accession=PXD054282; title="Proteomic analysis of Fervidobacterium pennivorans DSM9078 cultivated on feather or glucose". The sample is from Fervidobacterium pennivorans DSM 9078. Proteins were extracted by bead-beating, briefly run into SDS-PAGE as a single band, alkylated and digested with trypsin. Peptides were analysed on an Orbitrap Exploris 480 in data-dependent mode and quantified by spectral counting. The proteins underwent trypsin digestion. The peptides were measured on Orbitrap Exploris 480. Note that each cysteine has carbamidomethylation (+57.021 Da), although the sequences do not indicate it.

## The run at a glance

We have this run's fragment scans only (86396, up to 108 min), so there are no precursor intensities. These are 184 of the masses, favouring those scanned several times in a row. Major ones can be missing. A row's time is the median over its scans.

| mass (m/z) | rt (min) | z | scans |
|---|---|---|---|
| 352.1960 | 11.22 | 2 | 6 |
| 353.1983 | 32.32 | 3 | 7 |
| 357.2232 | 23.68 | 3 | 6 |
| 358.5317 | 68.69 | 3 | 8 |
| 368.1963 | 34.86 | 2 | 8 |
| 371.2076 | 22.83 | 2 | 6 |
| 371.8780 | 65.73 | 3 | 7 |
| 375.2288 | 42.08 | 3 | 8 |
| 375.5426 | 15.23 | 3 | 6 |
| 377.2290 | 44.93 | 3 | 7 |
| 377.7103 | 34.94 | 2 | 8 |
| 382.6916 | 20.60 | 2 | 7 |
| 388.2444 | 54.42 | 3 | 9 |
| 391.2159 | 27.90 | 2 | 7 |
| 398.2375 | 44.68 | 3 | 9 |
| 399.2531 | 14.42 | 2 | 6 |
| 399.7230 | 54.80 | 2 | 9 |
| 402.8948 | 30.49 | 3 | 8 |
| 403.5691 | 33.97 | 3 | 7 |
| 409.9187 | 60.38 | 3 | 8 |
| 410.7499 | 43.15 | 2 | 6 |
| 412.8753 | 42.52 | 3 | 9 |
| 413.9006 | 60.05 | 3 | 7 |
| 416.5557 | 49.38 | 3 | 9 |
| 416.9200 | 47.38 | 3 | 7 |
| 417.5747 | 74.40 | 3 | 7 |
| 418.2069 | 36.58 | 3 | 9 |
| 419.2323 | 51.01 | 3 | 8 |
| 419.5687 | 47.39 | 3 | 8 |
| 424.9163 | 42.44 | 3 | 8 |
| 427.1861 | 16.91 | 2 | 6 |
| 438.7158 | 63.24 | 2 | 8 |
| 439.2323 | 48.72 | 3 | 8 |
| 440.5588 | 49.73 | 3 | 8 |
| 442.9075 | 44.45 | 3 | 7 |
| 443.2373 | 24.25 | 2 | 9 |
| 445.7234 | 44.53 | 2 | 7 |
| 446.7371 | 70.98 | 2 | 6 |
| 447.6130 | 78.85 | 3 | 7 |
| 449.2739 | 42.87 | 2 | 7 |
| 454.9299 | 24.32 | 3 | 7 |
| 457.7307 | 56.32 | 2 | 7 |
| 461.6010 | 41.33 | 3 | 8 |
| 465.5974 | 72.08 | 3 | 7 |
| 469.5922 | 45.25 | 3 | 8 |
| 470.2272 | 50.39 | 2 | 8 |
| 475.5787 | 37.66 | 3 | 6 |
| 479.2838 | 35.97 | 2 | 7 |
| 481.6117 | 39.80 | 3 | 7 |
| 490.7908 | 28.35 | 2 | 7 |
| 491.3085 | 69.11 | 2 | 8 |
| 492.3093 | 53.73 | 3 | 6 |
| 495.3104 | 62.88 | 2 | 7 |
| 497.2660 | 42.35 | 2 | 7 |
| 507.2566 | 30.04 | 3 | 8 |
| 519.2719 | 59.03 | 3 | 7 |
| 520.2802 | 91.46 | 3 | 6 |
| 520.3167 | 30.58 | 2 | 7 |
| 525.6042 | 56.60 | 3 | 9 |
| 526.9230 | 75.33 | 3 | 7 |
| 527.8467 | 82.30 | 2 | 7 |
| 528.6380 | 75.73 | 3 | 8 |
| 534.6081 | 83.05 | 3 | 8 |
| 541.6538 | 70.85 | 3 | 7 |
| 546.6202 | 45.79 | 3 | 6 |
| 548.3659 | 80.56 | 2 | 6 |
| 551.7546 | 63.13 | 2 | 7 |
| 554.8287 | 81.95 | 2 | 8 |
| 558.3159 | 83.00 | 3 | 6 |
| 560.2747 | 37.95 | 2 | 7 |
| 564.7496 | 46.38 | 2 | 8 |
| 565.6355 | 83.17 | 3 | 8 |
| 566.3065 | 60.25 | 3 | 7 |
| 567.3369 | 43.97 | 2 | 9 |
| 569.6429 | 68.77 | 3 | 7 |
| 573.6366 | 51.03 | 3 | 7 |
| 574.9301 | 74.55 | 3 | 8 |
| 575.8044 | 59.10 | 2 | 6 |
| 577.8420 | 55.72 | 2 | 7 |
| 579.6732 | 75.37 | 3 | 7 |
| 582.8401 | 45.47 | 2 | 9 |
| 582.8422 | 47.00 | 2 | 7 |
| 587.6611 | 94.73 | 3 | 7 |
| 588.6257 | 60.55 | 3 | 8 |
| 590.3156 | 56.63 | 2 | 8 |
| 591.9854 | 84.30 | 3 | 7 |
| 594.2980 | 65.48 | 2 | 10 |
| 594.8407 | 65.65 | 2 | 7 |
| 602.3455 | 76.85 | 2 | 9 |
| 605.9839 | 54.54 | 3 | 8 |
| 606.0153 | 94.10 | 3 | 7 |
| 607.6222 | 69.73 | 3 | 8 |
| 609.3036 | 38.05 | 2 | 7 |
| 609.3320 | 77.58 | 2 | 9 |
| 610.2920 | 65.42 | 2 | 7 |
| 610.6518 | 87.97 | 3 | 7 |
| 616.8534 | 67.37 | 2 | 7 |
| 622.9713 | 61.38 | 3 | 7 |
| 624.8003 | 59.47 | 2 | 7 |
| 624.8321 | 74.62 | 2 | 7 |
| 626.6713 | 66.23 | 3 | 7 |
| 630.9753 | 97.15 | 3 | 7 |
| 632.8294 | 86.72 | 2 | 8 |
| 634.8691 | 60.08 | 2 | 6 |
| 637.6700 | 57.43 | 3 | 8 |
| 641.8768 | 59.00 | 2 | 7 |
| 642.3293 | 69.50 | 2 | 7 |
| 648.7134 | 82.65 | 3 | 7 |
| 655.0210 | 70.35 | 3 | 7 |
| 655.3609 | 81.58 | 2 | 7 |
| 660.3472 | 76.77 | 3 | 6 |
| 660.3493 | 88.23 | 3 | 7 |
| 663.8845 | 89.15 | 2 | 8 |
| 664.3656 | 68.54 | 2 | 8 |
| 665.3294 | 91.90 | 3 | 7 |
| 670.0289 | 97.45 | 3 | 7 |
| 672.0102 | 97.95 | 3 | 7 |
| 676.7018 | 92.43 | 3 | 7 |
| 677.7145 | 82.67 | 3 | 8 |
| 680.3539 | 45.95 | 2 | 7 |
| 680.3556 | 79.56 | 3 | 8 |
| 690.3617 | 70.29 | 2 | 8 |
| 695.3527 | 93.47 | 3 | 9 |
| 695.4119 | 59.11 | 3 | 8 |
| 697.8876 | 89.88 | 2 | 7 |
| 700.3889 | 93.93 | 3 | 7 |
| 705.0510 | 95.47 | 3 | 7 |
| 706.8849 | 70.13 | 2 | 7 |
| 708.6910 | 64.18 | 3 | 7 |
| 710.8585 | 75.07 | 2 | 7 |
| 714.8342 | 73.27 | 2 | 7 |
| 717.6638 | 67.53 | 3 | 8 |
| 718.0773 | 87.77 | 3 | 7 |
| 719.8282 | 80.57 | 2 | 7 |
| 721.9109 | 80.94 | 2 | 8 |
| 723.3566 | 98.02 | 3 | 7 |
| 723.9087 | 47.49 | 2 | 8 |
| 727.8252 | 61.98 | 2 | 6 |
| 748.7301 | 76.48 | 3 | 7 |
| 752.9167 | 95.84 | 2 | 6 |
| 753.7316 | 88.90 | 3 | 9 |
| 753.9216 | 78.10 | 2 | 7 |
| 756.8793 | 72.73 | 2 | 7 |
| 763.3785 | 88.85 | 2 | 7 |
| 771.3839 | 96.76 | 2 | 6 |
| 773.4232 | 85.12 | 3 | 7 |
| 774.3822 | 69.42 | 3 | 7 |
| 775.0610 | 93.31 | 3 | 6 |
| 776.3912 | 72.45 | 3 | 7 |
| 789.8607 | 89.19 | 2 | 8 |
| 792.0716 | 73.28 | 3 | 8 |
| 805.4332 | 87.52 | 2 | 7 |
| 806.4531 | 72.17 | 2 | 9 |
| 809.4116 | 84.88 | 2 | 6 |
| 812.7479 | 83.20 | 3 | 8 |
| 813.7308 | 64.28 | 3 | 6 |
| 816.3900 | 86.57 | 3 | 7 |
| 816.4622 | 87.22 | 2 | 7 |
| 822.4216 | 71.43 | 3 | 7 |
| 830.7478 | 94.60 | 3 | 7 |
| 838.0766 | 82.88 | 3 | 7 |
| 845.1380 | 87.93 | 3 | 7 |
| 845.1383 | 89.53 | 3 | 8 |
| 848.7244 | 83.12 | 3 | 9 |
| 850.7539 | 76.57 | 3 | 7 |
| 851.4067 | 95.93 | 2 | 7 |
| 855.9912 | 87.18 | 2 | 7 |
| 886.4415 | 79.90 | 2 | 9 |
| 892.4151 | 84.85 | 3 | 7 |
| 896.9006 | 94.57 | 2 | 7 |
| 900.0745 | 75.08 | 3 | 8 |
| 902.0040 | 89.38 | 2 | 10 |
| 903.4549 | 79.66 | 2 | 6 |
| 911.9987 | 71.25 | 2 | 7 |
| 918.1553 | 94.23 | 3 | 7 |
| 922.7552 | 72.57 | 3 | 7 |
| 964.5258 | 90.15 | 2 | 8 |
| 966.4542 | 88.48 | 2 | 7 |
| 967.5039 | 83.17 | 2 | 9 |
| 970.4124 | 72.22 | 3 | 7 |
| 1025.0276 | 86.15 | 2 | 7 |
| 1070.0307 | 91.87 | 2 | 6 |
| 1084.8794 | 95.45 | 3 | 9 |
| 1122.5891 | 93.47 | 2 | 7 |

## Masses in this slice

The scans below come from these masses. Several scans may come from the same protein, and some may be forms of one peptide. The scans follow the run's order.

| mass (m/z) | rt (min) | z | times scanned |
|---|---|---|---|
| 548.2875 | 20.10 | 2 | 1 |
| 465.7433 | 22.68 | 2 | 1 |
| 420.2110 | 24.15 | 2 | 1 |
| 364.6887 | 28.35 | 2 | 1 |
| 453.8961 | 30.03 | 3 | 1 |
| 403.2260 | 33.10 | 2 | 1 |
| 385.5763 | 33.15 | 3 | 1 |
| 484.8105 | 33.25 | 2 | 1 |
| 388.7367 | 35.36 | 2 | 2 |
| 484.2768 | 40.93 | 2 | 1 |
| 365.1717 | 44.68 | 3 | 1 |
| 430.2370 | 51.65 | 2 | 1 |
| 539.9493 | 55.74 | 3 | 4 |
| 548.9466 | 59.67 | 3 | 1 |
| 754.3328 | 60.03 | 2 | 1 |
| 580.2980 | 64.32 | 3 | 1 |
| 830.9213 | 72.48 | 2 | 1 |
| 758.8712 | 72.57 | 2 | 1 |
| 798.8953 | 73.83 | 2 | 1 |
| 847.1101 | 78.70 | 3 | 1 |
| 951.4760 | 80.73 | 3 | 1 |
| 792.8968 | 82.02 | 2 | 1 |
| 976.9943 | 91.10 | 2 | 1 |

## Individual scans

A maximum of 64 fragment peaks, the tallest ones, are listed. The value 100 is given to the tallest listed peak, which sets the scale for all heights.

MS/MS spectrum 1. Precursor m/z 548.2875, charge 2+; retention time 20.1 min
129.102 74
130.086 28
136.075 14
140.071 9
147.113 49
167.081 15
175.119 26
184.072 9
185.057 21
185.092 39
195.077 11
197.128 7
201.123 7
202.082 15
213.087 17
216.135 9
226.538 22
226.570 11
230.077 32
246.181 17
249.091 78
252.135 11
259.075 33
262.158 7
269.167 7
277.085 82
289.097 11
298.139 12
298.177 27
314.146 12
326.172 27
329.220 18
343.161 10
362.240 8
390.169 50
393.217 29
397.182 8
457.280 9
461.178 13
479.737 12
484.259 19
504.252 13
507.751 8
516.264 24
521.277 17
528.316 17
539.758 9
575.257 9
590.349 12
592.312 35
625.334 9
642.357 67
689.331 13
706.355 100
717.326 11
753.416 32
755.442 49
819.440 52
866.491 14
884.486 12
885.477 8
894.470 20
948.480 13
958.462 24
Ranked matches:
  NDIYEVSKK [0.75]
From: Carbohydrate ABC transporter substrate-binding protein, CUT1 family (Ferpe_1718, H9UE31), if the peptide is right
Ion assignments: y1-H2O = 129.102, y1-NH3 = 130.086, Imm-Y = 136.075, y1 = 147.113, a2 = 202.082, b2 = 230.077, b3 = 343.161, y3 = 362.240, y5 = 590.349, y6 = 753.416, y7 = 866.491

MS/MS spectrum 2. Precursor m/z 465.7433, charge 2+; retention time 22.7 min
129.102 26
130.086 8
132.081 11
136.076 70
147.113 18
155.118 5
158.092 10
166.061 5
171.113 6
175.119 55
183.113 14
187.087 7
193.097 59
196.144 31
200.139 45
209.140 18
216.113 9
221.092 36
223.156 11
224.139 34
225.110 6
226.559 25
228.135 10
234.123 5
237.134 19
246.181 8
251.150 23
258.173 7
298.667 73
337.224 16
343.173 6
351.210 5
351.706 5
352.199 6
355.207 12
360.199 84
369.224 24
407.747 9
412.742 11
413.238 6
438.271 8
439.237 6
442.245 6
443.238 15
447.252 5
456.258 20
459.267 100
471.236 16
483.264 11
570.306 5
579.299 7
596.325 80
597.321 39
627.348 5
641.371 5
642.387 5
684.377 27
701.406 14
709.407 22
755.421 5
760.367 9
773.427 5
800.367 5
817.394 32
Ranked matches:
  LGYNNPPR [0.99]
From: Carbohydrate ABC transporter substrate-binding protein, CUT1 family (Ferpe_1718, H9UE31)
Ion assignments: Imm-Y = 136.076, y1-NH3 = 158.092, b2 = 171.113, y1 = 175.119, y3-NH3 = 352.199, y3 = 369.224, y4 = 483.264, y6 = 760.367, y7-NH3 = 800.367, y7 = 817.394

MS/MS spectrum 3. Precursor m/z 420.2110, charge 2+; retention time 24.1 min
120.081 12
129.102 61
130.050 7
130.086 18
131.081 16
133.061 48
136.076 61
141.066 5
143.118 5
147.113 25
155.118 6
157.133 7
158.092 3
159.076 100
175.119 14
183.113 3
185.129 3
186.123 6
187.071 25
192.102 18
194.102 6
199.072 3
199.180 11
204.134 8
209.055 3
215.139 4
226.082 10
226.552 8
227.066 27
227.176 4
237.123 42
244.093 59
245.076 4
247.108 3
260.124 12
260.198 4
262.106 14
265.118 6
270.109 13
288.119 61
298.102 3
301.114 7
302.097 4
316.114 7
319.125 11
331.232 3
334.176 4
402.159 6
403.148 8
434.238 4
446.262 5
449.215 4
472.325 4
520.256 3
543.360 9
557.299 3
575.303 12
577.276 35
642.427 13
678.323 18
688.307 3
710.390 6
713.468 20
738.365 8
Ranked matches:
  TYEDAIK [0.99]
From: Deoxyribose-phosphate aldolase (deoC, H9U9N2)
Ion assignments: y1-H2O = 129.102, y1-NH3 = 130.086, Imm-Y = 136.076, y1 = 147.113, a2 = 237.123, b2-H2O = 247.108, y2 = 260.198, b2 = 265.118, internal EDA-H2O = 298.102, internal EDA = 316.114, y3 = 331.232, y4 = 446.262, y5-H2O = 557.299, y5 = 575.303, y6 = 738.365

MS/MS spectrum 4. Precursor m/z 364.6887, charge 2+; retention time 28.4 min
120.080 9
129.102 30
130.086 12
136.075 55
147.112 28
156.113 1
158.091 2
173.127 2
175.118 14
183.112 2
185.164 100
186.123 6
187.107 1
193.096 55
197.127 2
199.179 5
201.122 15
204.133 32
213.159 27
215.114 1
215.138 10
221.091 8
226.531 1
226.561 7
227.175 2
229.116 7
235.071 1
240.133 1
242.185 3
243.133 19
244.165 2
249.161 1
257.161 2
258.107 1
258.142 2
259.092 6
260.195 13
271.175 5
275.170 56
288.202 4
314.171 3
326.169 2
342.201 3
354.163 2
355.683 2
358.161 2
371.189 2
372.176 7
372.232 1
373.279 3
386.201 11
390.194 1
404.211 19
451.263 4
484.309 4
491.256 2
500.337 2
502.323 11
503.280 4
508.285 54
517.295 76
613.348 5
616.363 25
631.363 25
Ranked matches: unassigned

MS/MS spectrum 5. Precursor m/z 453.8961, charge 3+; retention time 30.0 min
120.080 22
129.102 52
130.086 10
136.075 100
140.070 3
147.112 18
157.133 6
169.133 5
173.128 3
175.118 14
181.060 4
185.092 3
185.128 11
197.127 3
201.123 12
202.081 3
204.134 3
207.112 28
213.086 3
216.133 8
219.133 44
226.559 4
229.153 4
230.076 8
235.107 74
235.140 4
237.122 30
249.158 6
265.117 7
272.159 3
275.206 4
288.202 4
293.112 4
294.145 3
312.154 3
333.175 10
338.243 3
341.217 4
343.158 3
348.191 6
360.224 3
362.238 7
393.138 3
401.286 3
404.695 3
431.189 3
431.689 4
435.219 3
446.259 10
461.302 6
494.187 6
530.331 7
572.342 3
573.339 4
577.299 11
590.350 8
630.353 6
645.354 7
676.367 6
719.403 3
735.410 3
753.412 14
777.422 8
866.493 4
Ranked matches:
  TYNDIYEVSKK [0.99]
From: Carbohydrate ABC transporter substrate-binding protein, CUT1 family (Ferpe_1718, H9UE31)
Ion assignments: y1-H2O = 129.102, y1-NH3 = 130.086, Imm-Y = 136.075, y1 = 147.112, a2 = 237.122, b2 = 265.117, y2 = 275.206, internal NDI = 343.158, y3 = 362.238, internal YND = 393.138, y4 = 461.302, b4 = 494.187, y5-H2O = 572.342, y5 = 590.350, y6-H2O = 735.410, y6 = 753.412, y7 = 866.493

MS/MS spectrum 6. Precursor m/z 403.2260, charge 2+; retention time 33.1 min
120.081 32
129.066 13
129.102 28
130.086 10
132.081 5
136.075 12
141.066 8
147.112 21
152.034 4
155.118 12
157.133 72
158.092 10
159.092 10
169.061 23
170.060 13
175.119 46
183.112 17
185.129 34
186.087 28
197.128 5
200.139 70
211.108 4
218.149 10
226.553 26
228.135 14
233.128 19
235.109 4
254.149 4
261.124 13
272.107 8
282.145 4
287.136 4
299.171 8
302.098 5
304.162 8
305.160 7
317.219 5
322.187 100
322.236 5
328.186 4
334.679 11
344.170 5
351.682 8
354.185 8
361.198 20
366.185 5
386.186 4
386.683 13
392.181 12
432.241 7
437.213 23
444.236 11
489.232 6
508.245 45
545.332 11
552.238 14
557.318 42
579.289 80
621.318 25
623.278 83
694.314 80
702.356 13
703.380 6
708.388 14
Ranked matches:
  PYIDVAK [0.90]
From: Carbohydrate ABC transporter substrate-binding protein, CUT1 family (Ferpe_1718, H9UE31)
Ion assignments: y1-H2O = 129.102, y1-NH3 = 130.086, Imm-Y = 136.075, y1 = 147.112, y2-H2O = 200.139, y2 = 218.149, a2 = 233.128, b2 = 261.124, y3 = 317.219, y4 = 432.241, b4 = 489.232, y5 = 545.332, y6 = 708.388

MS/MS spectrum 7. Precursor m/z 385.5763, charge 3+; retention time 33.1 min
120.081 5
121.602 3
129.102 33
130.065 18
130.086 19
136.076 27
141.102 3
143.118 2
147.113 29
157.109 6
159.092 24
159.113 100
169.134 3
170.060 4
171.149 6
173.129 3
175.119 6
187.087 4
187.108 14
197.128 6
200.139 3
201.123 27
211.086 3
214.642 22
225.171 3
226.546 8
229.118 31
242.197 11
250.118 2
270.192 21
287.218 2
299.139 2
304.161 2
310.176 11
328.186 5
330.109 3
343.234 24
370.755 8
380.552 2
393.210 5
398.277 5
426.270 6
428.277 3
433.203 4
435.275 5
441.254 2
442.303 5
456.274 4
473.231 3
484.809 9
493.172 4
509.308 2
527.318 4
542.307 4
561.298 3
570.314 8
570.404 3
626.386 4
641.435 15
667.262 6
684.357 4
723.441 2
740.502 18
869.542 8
Ranked matches:
  SVVEVAKVPVK [0.99]
From: Deoxyribose-phosphate aldolase (deoC, H9U9N2)
Ion assignments: y1-H2O = 129.102, y1-NH3 = 130.086, y1 = 147.113, a2 = 159.113, internal VP-CO = 169.134, b2 = 187.108, internal VP = 197.128, internal AK = 200.139, internal VE-CO = 201.123, internal VE = 229.118, internal VVE-H2O = 310.176, internal VVE = 328.186, y3 = 343.234, y7^2+ = 370.755, internal VAKV = 398.277, y8-H2O^2+ = 426.270, y8^2+ = 435.275, y4 = 442.303, y9^2+ = 484.809, y5 = 570.404, y6 = 641.435, y7 = 740.502, y8 = 869.542

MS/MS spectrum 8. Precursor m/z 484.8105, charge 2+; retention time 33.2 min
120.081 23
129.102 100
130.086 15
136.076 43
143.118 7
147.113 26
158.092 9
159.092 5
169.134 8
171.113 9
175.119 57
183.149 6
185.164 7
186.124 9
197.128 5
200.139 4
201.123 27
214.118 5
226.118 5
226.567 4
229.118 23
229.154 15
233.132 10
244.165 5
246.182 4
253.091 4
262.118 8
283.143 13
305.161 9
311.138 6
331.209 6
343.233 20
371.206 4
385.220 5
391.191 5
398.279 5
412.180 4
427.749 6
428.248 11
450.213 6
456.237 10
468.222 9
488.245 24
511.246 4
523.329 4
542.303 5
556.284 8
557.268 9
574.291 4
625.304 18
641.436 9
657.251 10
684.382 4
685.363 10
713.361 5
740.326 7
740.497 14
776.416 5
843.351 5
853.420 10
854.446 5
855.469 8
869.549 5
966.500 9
Compared with scan 7, this peptide measures about 186.10 Da lighter. The peaks in common include that scan's y1, y3, y6, y7 and y8.
Ranked matches:
  VEVAKVPVK [0.99]
From: Deoxyribose-phosphate aldolase (deoC, H9U9N2)
Ion assignments: y1-H2O = 129.102, y1-NH3 = 130.086, y1 = 147.113, a2 = 201.123, b2 = 229.118, y2-NH3 = 229.154, y2 = 246.182, y3 = 343.233, internal VAKV = 398.279, internal EVAK = 428.248, y6 = 641.436, y7 = 740.497, y8 = 869.549

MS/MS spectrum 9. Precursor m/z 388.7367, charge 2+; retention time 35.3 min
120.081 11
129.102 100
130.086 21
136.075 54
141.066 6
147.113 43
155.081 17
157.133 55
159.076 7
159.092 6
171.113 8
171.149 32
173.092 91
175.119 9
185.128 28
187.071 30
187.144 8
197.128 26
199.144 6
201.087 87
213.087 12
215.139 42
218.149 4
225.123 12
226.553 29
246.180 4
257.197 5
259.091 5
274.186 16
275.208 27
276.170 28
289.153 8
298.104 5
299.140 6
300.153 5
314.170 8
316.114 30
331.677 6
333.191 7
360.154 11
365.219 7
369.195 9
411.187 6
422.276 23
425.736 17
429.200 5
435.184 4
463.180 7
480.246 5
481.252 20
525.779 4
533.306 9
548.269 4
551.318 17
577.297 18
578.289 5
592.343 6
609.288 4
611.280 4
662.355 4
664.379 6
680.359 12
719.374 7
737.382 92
Ranked matches:
  LAGAAFVK [0.85]
From: Deoxyribose-phosphate aldolase (deoC, H9U9N2)
Ion assignments: Imm-F = 120.081, y1-H2O = 129.102, y1-NH3 = 130.086, y1 = 147.113, a2 = 157.133, b2 = 185.128, y2 = 246.180, y6 = 592.343
Probable second peptide in the scan: IAELGEEFKK (3+), giving y2 = 275.208, b3 = 314.170, y3 = 422.276, y4 = 551.318, y5 = 680.359, y6 = 737.382

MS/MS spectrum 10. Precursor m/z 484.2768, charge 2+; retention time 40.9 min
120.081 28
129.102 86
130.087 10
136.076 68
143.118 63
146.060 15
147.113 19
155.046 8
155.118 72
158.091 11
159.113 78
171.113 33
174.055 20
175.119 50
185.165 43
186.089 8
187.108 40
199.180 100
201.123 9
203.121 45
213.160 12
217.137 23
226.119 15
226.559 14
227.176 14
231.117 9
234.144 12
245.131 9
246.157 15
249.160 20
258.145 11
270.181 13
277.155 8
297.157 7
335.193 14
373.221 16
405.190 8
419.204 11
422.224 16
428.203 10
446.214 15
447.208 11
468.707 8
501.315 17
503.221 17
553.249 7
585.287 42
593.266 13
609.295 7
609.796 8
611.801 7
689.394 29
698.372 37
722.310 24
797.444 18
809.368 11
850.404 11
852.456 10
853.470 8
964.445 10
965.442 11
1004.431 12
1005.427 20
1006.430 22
Ranked matches:
  GLVIYSTSK [0.99]
From: Carbohydrate ABC transporter substrate-binding protein, CUT1 family (Ferpe_1718, H9UE31)
Ion assignments: y1-H2O = 129.102, y1-NH3 = 130.087, Imm-Y = 136.076, a2 = 143.118, y1 = 147.113, b2 = 171.113, y2 = 234.144, b3 = 270.181, y3 = 335.193, y4 = 422.224, y5 = 585.287, y6 = 698.372, y7 = 797.444

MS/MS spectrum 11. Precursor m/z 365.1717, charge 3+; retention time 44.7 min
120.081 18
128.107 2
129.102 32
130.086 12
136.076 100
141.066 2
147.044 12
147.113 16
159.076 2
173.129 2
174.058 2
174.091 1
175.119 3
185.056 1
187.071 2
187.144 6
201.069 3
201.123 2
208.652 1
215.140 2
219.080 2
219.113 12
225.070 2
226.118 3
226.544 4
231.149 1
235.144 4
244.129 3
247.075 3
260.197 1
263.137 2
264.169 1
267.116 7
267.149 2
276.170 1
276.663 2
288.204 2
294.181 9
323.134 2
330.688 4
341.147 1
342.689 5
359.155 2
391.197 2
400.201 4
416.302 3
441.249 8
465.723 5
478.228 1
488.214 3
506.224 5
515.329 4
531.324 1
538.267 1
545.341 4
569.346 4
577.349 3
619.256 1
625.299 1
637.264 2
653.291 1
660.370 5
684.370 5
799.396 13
Ranked matches:
  YMDDKFFK [0.99]
From: Carbohydrate ABC transporter substrate-binding protein, CUT1 family (Ferpe_1718, H9UE31)
Ion assignments: Imm-F = 120.081, y1-H2O = 129.102, y1-NH3 = 130.086, Imm-Y = 136.076, y1 = 147.113, internal MD-CO = 219.080, internal DK = 244.129, internal MD = 247.075, a2 = 267.116, y2-H2O = 276.170, y4-NH3^2+ = 276.663, y2 = 294.181, y5^2+ = 342.689, internal DDK = 359.155, y6-H2O^2+ = 391.197, y6^2+ = 400.201, y3 = 441.249, y7^2+ = 465.723, internal DDKF = 506.224, internal DKFF = 538.267, y4 = 569.346, y5 = 684.370, y6 = 799.396

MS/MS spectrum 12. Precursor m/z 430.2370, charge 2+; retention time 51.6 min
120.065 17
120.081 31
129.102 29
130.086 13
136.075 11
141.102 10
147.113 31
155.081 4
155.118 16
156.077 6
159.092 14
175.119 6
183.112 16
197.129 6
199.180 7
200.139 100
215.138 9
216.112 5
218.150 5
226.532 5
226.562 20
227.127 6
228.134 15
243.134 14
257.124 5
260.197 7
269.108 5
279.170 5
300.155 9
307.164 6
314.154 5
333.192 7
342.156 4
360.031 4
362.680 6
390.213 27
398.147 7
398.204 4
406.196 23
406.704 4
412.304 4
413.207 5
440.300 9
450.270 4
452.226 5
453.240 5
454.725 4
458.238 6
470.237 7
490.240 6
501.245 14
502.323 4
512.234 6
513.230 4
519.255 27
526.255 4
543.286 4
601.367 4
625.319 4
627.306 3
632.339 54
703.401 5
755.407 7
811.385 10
Ranked matches:
  NIIEGWK [0.99]
From: Carbohydrate ABC transporter substrate-binding protein, CUT1 family (Ferpe_1718, H9UE31)
Ion assignments: y1-H2O = 129.102, y1-NH3 = 130.086, y1 = 147.113, Imm-W = 159.092, a2 = 200.139, internal IE-CO = 215.138, b2 = 228.134, internal IE = 243.134, internal IEG = 300.155, y2 = 333.192, y3 = 390.213, y4-H2O = 501.245, y4 = 519.255, y5 = 632.339

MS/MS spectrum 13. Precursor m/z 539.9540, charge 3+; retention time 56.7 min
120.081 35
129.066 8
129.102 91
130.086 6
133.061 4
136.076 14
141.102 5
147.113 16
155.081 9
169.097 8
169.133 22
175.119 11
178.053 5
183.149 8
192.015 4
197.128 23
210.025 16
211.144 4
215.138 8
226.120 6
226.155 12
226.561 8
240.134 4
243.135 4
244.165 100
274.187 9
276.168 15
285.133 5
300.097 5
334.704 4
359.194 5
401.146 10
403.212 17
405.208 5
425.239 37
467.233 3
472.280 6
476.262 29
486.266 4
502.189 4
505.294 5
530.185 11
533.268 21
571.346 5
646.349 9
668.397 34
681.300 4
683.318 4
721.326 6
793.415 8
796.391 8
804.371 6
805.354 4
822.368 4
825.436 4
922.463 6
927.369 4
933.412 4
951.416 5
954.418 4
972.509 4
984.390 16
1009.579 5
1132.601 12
Ranked matches:
  IEDKPIEFIQETR [0.99]
From: Glycosylase (Ferpe_1840, H9UEE8)
Ion assignments: Imm-F = 120.081, y1 = 175.119, a2 = 215.138, b2 = 243.135, y2 = 276.168, y3 = 405.208, y4 = 533.268, y5 = 646.349, y6 = 793.415, b7 = 825.436, y7 = 922.463, b8 = 972.509, y9 = 1132.601

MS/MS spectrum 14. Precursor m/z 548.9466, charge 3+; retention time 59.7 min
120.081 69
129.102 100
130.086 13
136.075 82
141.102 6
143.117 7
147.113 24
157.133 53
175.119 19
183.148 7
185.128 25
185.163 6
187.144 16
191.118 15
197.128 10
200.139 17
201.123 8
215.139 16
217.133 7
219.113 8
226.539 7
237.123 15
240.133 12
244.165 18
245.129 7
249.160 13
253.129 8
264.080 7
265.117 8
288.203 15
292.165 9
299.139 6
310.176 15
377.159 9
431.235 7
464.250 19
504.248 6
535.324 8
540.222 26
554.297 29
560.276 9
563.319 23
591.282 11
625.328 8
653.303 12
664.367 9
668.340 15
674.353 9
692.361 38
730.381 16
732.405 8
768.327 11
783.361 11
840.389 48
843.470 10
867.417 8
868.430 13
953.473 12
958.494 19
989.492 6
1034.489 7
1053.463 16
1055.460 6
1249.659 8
Ranked matches:
  KYTAVELGDNPFYK [0.99]
From: Carbohydrate ABC transporter substrate-binding protein, CUT1 family (Ferpe_1718, H9UE31)
Ion assignments: Imm-F = 120.081, y1-H2O = 129.102, y1-NH3 = 130.086, Imm-Y = 136.075, y1 = 147.113, b2 = 292.165, y2 = 310.176, b4 = 464.250, a5 = 535.324, y4 = 554.297, b5 = 563.319, a6 = 664.367, y5 = 668.340, b6-H2O = 674.353, b6 = 692.361, y6 = 783.361, y7 = 840.389, y8 = 953.473

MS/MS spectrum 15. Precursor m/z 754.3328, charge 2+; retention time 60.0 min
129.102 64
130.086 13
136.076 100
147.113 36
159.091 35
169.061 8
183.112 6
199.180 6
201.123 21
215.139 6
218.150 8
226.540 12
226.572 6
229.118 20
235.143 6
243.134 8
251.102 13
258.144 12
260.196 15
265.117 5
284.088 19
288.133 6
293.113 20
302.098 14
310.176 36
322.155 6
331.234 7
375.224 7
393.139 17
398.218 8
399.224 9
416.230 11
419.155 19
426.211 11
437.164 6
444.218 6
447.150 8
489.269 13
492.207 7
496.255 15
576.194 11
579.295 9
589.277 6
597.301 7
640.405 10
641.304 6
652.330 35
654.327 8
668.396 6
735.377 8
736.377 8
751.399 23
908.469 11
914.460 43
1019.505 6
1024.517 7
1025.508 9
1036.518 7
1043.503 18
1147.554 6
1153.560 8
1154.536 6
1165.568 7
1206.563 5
Ranked matches:
  EGDYEYVYNDIK [0.99]
From: Deoxyribose-phosphate aldolase (deoC, H9U9N2)
Ion assignments: y1-H2O = 129.102, y1-NH3 = 130.086, Imm-Y = 136.076, y1 = 147.113, b2-H2O = 169.061, internal DI-CO = 201.123, internal DI = 229.118, y2 = 260.196, internal YE-CO = 265.117, b3-H2O = 284.088, internal YE = 293.113, b3 = 302.098, y3 = 375.224, internal YND = 393.139, b4-H2O = 447.150, y4 = 489.269, internal VYND = 492.207, b5-H2O = 576.194, y5 = 652.330, y6 = 751.399, y7 = 914.460, y8 = 1043.503, y9 = 1206.563

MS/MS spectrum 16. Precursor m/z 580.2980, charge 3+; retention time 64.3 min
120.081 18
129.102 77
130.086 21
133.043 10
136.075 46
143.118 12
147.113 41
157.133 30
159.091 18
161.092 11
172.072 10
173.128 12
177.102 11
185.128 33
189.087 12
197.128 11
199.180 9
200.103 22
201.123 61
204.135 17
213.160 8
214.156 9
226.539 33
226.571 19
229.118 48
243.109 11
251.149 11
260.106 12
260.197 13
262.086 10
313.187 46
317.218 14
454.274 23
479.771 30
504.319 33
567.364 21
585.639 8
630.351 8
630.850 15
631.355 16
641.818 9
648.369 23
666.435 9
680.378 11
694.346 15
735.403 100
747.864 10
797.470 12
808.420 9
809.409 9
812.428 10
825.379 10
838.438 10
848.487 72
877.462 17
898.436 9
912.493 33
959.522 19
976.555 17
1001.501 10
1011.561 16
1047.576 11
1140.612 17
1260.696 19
Ranked matches:
  VENGAQEVDMVIHIGK [0.99]
From: Deoxyribose-phosphate aldolase (deoC, H9U9N2)
Ion assignments: y1-H2O = 129.102, y1-NH3 = 130.086, y1 = 147.113, a2 = 201.123, y2 = 204.135, b2 = 229.118, internal NGA = 243.109, y3 = 317.218, y4 = 454.274, y5 = 567.364, y6 = 666.435, y7 = 797.470, y8 = 912.493, y9 = 1011.561, y10 = 1140.612

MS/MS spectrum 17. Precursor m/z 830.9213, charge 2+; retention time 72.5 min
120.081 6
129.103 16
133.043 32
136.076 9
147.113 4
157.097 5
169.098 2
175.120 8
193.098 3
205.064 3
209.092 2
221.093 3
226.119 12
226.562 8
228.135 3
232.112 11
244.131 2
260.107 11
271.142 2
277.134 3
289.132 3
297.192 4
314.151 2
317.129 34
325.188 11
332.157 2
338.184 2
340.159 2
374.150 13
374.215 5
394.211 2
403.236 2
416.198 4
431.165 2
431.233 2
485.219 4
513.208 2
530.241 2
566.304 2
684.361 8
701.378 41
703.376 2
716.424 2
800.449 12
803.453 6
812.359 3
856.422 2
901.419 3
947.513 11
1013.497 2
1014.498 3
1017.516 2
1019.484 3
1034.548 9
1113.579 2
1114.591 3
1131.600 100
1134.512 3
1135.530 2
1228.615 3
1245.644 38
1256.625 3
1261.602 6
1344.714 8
Ranked matches:
  GVCVNPSFVPMVAQR [0.99]
From: Deoxyribose-phosphate aldolase (deoC, H9U9N2)
Ion assignments: Imm-F = 120.081, a2 = 129.103, Imm-C(cam) = 133.043, b2 = 157.097, y1 = 175.120, internal VC-CO = 232.112, internal VC = 260.107, a3 = 289.132, b3 = 317.129, internal CVN = 374.150, y3 = 374.215, b4 = 416.198, internal PSFV = 431.233, b5 = 530.241, y10^2+ = 566.304, y6 = 701.378, y7 = 800.449, y8 = 947.513, y9-NH3 = 1017.516, y9 = 1034.548, y10 = 1131.600, y11-NH3 = 1228.615, y11 = 1245.644, y12 = 1344.714

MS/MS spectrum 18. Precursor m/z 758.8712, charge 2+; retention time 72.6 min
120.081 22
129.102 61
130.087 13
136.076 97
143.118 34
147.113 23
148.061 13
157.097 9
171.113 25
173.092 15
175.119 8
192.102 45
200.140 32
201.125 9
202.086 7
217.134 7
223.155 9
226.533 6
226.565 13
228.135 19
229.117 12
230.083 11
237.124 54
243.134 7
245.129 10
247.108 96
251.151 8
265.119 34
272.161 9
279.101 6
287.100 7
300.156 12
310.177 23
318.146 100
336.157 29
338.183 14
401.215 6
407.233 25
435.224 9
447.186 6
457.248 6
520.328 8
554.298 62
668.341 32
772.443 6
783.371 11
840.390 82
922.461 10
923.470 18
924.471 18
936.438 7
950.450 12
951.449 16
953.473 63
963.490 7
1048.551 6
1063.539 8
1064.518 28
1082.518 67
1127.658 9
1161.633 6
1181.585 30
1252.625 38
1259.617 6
Relative to scan 14, this peptide measures about 128.09 Da lighter. The peaks in common include scan 14's y1, y2, y4, y5, y6, y7 and y8. Moved by the same mass: scan 14's b4 to 336.157 (b3 here), b5 to 435.224 (b4 here).
Ranked matches:
  YTAVELGDNPFYK [0.99]
From: Carbohydrate ABC transporter substrate-binding protein, CUT1 family (Ferpe_1718, H9UE31)
Ion assignments: Imm-F = 120.081, y1-H2O = 129.102, y1-NH3 = 130.087, Imm-Y = 136.076, internal AV-CO = 143.118, y1 = 147.113, internal AV = 171.113, internal TA = 173.092, internal VE-CO = 201.125, internal PF-CO = 217.134, internal VE = 229.117, a2 = 237.124, internal EL = 243.134, internal PF = 245.129, b2-H2O = 247.108, b2 = 265.119, internal TAV = 272.161, internal GDN = 287.100, internal AVE = 300.156, y2 = 310.177, b3-H2O = 318.146, b3 = 336.157, a4 = 407.233, b4 = 435.224, y3 = 457.248, y4 = 554.298, y5 = 668.341, y6 = 783.371, y7 = 840.390, y8 = 953.473, y9 = 1082.518, y10 = 1181.585, y11 = 1252.625

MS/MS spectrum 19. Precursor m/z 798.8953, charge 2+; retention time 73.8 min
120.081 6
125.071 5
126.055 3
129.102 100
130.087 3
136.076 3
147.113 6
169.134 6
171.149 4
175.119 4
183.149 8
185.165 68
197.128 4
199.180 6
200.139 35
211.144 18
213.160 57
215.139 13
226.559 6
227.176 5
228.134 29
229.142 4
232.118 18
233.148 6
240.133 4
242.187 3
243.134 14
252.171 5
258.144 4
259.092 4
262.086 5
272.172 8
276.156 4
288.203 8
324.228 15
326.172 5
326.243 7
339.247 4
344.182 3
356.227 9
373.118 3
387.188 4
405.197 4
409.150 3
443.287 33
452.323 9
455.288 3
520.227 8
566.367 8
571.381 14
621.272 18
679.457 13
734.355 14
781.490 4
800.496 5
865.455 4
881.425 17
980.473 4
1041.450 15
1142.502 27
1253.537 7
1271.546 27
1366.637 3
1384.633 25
Ranked matches:
  VIIETCFLTDEEK [0.99]
From: Deoxyribose-phosphate aldolase (deoC, H9U9N2)
Ion assignments: Imm-F = 120.081, y1-H2O = 129.102, y1-NH3 = 130.087, y1 = 147.113, a2 = 185.165, internal LT-H2O = 197.128, internal II-CO = 199.180, b2 = 213.160, internal LT = 215.139, internal II = 227.176, internal IE = 243.134, y2-H2O = 258.144, internal EE = 259.092, internal TC = 262.086, y2 = 276.156, internal IET-H2O = 326.172, b3 = 326.243, internal IET = 344.182, y3-H2O = 387.188, y3 = 405.197, b4 = 455.288, y4 = 520.227, y5 = 621.272, y6 = 734.355, y7 = 881.425, y8 = 1041.450, y9 = 1142.502, y10-H2O = 1253.537, y10 = 1271.546, y11 = 1384.633

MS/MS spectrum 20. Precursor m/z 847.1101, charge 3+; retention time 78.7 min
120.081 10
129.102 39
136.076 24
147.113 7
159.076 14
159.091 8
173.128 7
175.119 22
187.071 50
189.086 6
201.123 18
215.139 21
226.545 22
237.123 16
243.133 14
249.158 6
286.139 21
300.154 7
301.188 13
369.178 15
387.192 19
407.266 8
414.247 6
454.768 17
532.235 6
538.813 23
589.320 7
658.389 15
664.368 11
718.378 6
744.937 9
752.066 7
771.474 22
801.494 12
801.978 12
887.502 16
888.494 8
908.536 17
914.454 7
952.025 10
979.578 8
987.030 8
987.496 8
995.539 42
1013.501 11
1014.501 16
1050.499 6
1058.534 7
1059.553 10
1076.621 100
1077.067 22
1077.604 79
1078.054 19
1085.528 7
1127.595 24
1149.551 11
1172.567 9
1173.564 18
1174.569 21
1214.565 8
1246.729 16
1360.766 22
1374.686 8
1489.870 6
Ranked matches: not identified

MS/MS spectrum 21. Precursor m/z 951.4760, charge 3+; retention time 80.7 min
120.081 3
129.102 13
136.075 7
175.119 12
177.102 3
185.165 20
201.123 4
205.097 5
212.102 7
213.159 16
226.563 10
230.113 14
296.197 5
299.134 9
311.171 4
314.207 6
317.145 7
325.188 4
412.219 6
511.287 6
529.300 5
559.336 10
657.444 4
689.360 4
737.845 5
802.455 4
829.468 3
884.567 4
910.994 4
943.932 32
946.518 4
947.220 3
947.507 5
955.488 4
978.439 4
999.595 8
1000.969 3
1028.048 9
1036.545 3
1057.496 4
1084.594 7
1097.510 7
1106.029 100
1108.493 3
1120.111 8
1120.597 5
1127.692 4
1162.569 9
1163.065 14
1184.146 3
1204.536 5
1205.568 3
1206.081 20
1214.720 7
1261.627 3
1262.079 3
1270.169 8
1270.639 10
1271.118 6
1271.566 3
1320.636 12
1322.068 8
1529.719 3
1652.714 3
Ranked matches:
  IVTQSLPNIPWENRPEGCSDVVWR [0.99]
From: Glycosylase (Ferpe_1840, H9UEE8)
Ion assignments: y1 = 175.119, a2 = 185.165, internal VT = 201.123, internal PN = 212.102, b2 = 213.159, internal TQ = 230.113, b3-H2O = 296.197, internal TQS-H2O = 299.134, b3 = 314.207, internal TQS = 317.145, internal LPN = 325.188, internal SLPN = 412.219, b5-H2O = 511.287, b5 = 529.300, y4 = 559.336, y12^2+ = 737.845, y15^2+ = 943.932, y8 = 978.439, y17^2+ = 1057.496, y18-NH3^2+ = 1097.510, y18^2+ = 1106.029, y19^2+ = 1162.569, y19^2+ isotope = 1163.065, y10 = 1204.536, y20^2+ = 1206.081, y22^2+ = 1320.636

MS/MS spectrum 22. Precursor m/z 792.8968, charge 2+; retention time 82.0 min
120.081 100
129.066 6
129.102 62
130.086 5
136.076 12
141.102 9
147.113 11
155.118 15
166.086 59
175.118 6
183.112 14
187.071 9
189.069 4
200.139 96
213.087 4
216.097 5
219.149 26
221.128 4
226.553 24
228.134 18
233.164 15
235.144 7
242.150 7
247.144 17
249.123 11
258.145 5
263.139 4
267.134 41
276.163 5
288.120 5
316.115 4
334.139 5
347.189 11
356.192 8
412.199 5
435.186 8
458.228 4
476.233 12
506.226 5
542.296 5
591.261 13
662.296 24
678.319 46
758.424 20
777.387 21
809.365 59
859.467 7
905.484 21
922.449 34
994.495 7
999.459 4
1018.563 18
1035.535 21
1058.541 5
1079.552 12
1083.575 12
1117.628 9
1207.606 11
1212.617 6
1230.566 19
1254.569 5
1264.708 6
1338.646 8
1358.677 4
Ranked matches:
  FVMGAGYTPWQSLK [0.90]
From: Glycosylase (Ferpe_1840, H9UEE8)
Ion assignments: Imm-F = 120.081, y1-H2O = 129.102, y1-NH3 = 130.086, Imm-Y = 136.076, y1 = 147.113, a2 = 219.149, b2 = 247.144, internal PWQ = 412.199, y6 = 758.424, b8-H2O = 809.365, y7 = 859.467, y9 = 1079.552, y11 = 1207.606, y12 = 1338.646
Probable second peptide in the scan: IFKGEFFNEFVIKVPENYR (3+), giving y1 = 175.118, y5 = 678.319, y6 = 777.387, y7 = 905.484, y8 = 1018.563, y10 = 1264.708, b11 = 1358.677

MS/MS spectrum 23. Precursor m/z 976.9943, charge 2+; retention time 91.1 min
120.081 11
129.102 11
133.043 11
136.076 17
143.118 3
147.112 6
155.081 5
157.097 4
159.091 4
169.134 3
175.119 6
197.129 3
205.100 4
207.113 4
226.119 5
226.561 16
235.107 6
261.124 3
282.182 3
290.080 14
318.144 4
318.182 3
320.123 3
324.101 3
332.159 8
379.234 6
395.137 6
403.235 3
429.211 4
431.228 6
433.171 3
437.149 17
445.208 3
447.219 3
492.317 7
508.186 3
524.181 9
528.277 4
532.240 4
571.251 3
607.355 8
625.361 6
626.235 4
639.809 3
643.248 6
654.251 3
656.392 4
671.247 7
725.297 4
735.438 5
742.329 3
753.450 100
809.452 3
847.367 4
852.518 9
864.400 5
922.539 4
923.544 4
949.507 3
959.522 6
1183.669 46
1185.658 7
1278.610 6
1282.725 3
Ranked matches:
  AYCEFVPYAVPPALIDK [0.99]
From: Carbohydrate ABC transporter substrate-binding protein, CUT1 family (Ferpe_1718, H9UE31)
Ion assignments: Imm-F = 120.081, y1-H2O = 129.102, Imm-C(cam) = 133.043, Imm-Y = 136.076, y1 = 147.112, internal VP-CO = 169.134, internal VP = 197.129, a2 = 207.113, b2 = 235.107, internal PY = 261.124, internal PAL = 282.182, internal CE = 290.080, internal YC = 324.101, internal PYA = 332.159, internal PPAL = 379.234, b3 = 395.137, internal VPYA = 431.228, internal CEF = 437.149, internal PPALI = 492.317, b4 = 524.181, internal PYAVP = 528.277, a5 = 643.248, y6 = 656.392, b5 = 671.247, y7-H2O = 735.438, y7 = 753.450, y8 = 852.518, y9 = 923.544, y11 = 1183.669, y12 = 1282.725

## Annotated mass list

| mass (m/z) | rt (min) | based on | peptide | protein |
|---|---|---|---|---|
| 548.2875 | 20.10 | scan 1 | NDIYEVSKK (uncertain) | Carbohydrate ABC transporter substrate-binding protein, CUT1 family (H9UE31), if the peptide is right |
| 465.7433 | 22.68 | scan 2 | LGYNNPPR | Carbohydrate ABC transporter substrate-binding protein, CUT1 family (H9UE31) |
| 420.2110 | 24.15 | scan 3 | TYEDAIK | deoC |
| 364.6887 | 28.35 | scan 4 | unknown | - |
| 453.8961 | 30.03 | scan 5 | TYNDIYEVSKK | Carbohydrate ABC transporter substrate-binding protein, CUT1 family (H9UE31) |
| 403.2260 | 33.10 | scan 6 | PYIDVAK | Carbohydrate ABC transporter substrate-binding protein, CUT1 family (H9UE31) |
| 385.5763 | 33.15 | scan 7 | SVVEVAKVPVK | deoC |
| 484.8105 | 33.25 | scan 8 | VEVAKVPVK | deoC |
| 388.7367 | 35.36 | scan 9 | LAGAAFVK | deoC |
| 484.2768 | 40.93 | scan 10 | GLVIYSTSK | Carbohydrate ABC transporter substrate-binding protein, CUT1 family (H9UE31) |
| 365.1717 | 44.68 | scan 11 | YMDDKFFK | Carbohydrate ABC transporter substrate-binding protein, CUT1 family (H9UE31) |
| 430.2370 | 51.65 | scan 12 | NIIEGWK | Carbohydrate ABC transporter substrate-binding protein, CUT1 family (H9UE31) |
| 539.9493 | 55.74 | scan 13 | IEDKPIEFIQETR | Glycosylase (H9UEE8) |
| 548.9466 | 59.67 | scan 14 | KYTAVELGDNPFYK | Carbohydrate ABC transporter substrate-binding protein, CUT1 family (H9UE31) |
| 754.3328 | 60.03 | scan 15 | EGDYEYVYNDIK | deoC |
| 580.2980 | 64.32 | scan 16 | VENGAQEVDMVIHIGK | deoC |
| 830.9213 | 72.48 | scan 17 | GVCVNPSFVPMVAQR | deoC |
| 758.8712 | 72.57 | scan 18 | YTAVELGDNPFYK | Carbohydrate ABC transporter substrate-binding protein, CUT1 family (H9UE31) |
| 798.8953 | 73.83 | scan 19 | VIIETCFLTDEEK | deoC |
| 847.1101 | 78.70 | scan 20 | unknown | - |
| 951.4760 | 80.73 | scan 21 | IVTQSLPNIPWENRPEGCSDVVWR | Glycosylase (H9UEE8) |
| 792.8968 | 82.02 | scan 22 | FVMGAGYTPWQSLK | Glycosylase (H9UEE8) |
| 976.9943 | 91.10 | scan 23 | AYCEFVPYAVPPALIDK | Carbohydrate ABC transporter substrate-binding protein, CUT1 family (H9UE31) |

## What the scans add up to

- Scans 2, 5, 6, 10, 11, 12, 14, 18 and 23: 9 peptides of Carbohydrate ABC transporter substrate-binding protein, CUT1 family (Ferpe_1718, H9UE31). These scans cover residues 118-124, 151-169, 206-212, 236-249, 301-309 and 353-377 of its 416 residues. Scan 1 may belong here too.
- Scans 3, 7, 8, 9, 15, 16, 17 and 19: 8 peptides of Deoxyribose-phosphate aldolase (deoC, H9U9N2). These scans cover residues 64-78, 110-125, 128-163, 172-179 and 215-221 of its 249 residues.
- Scans 13, 21 and 22: 3 peptides of Glycosylase (Ferpe_1840, H9UEE8). These scans cover residues 3-26, 84-96 and 198-211 of its 324 residues.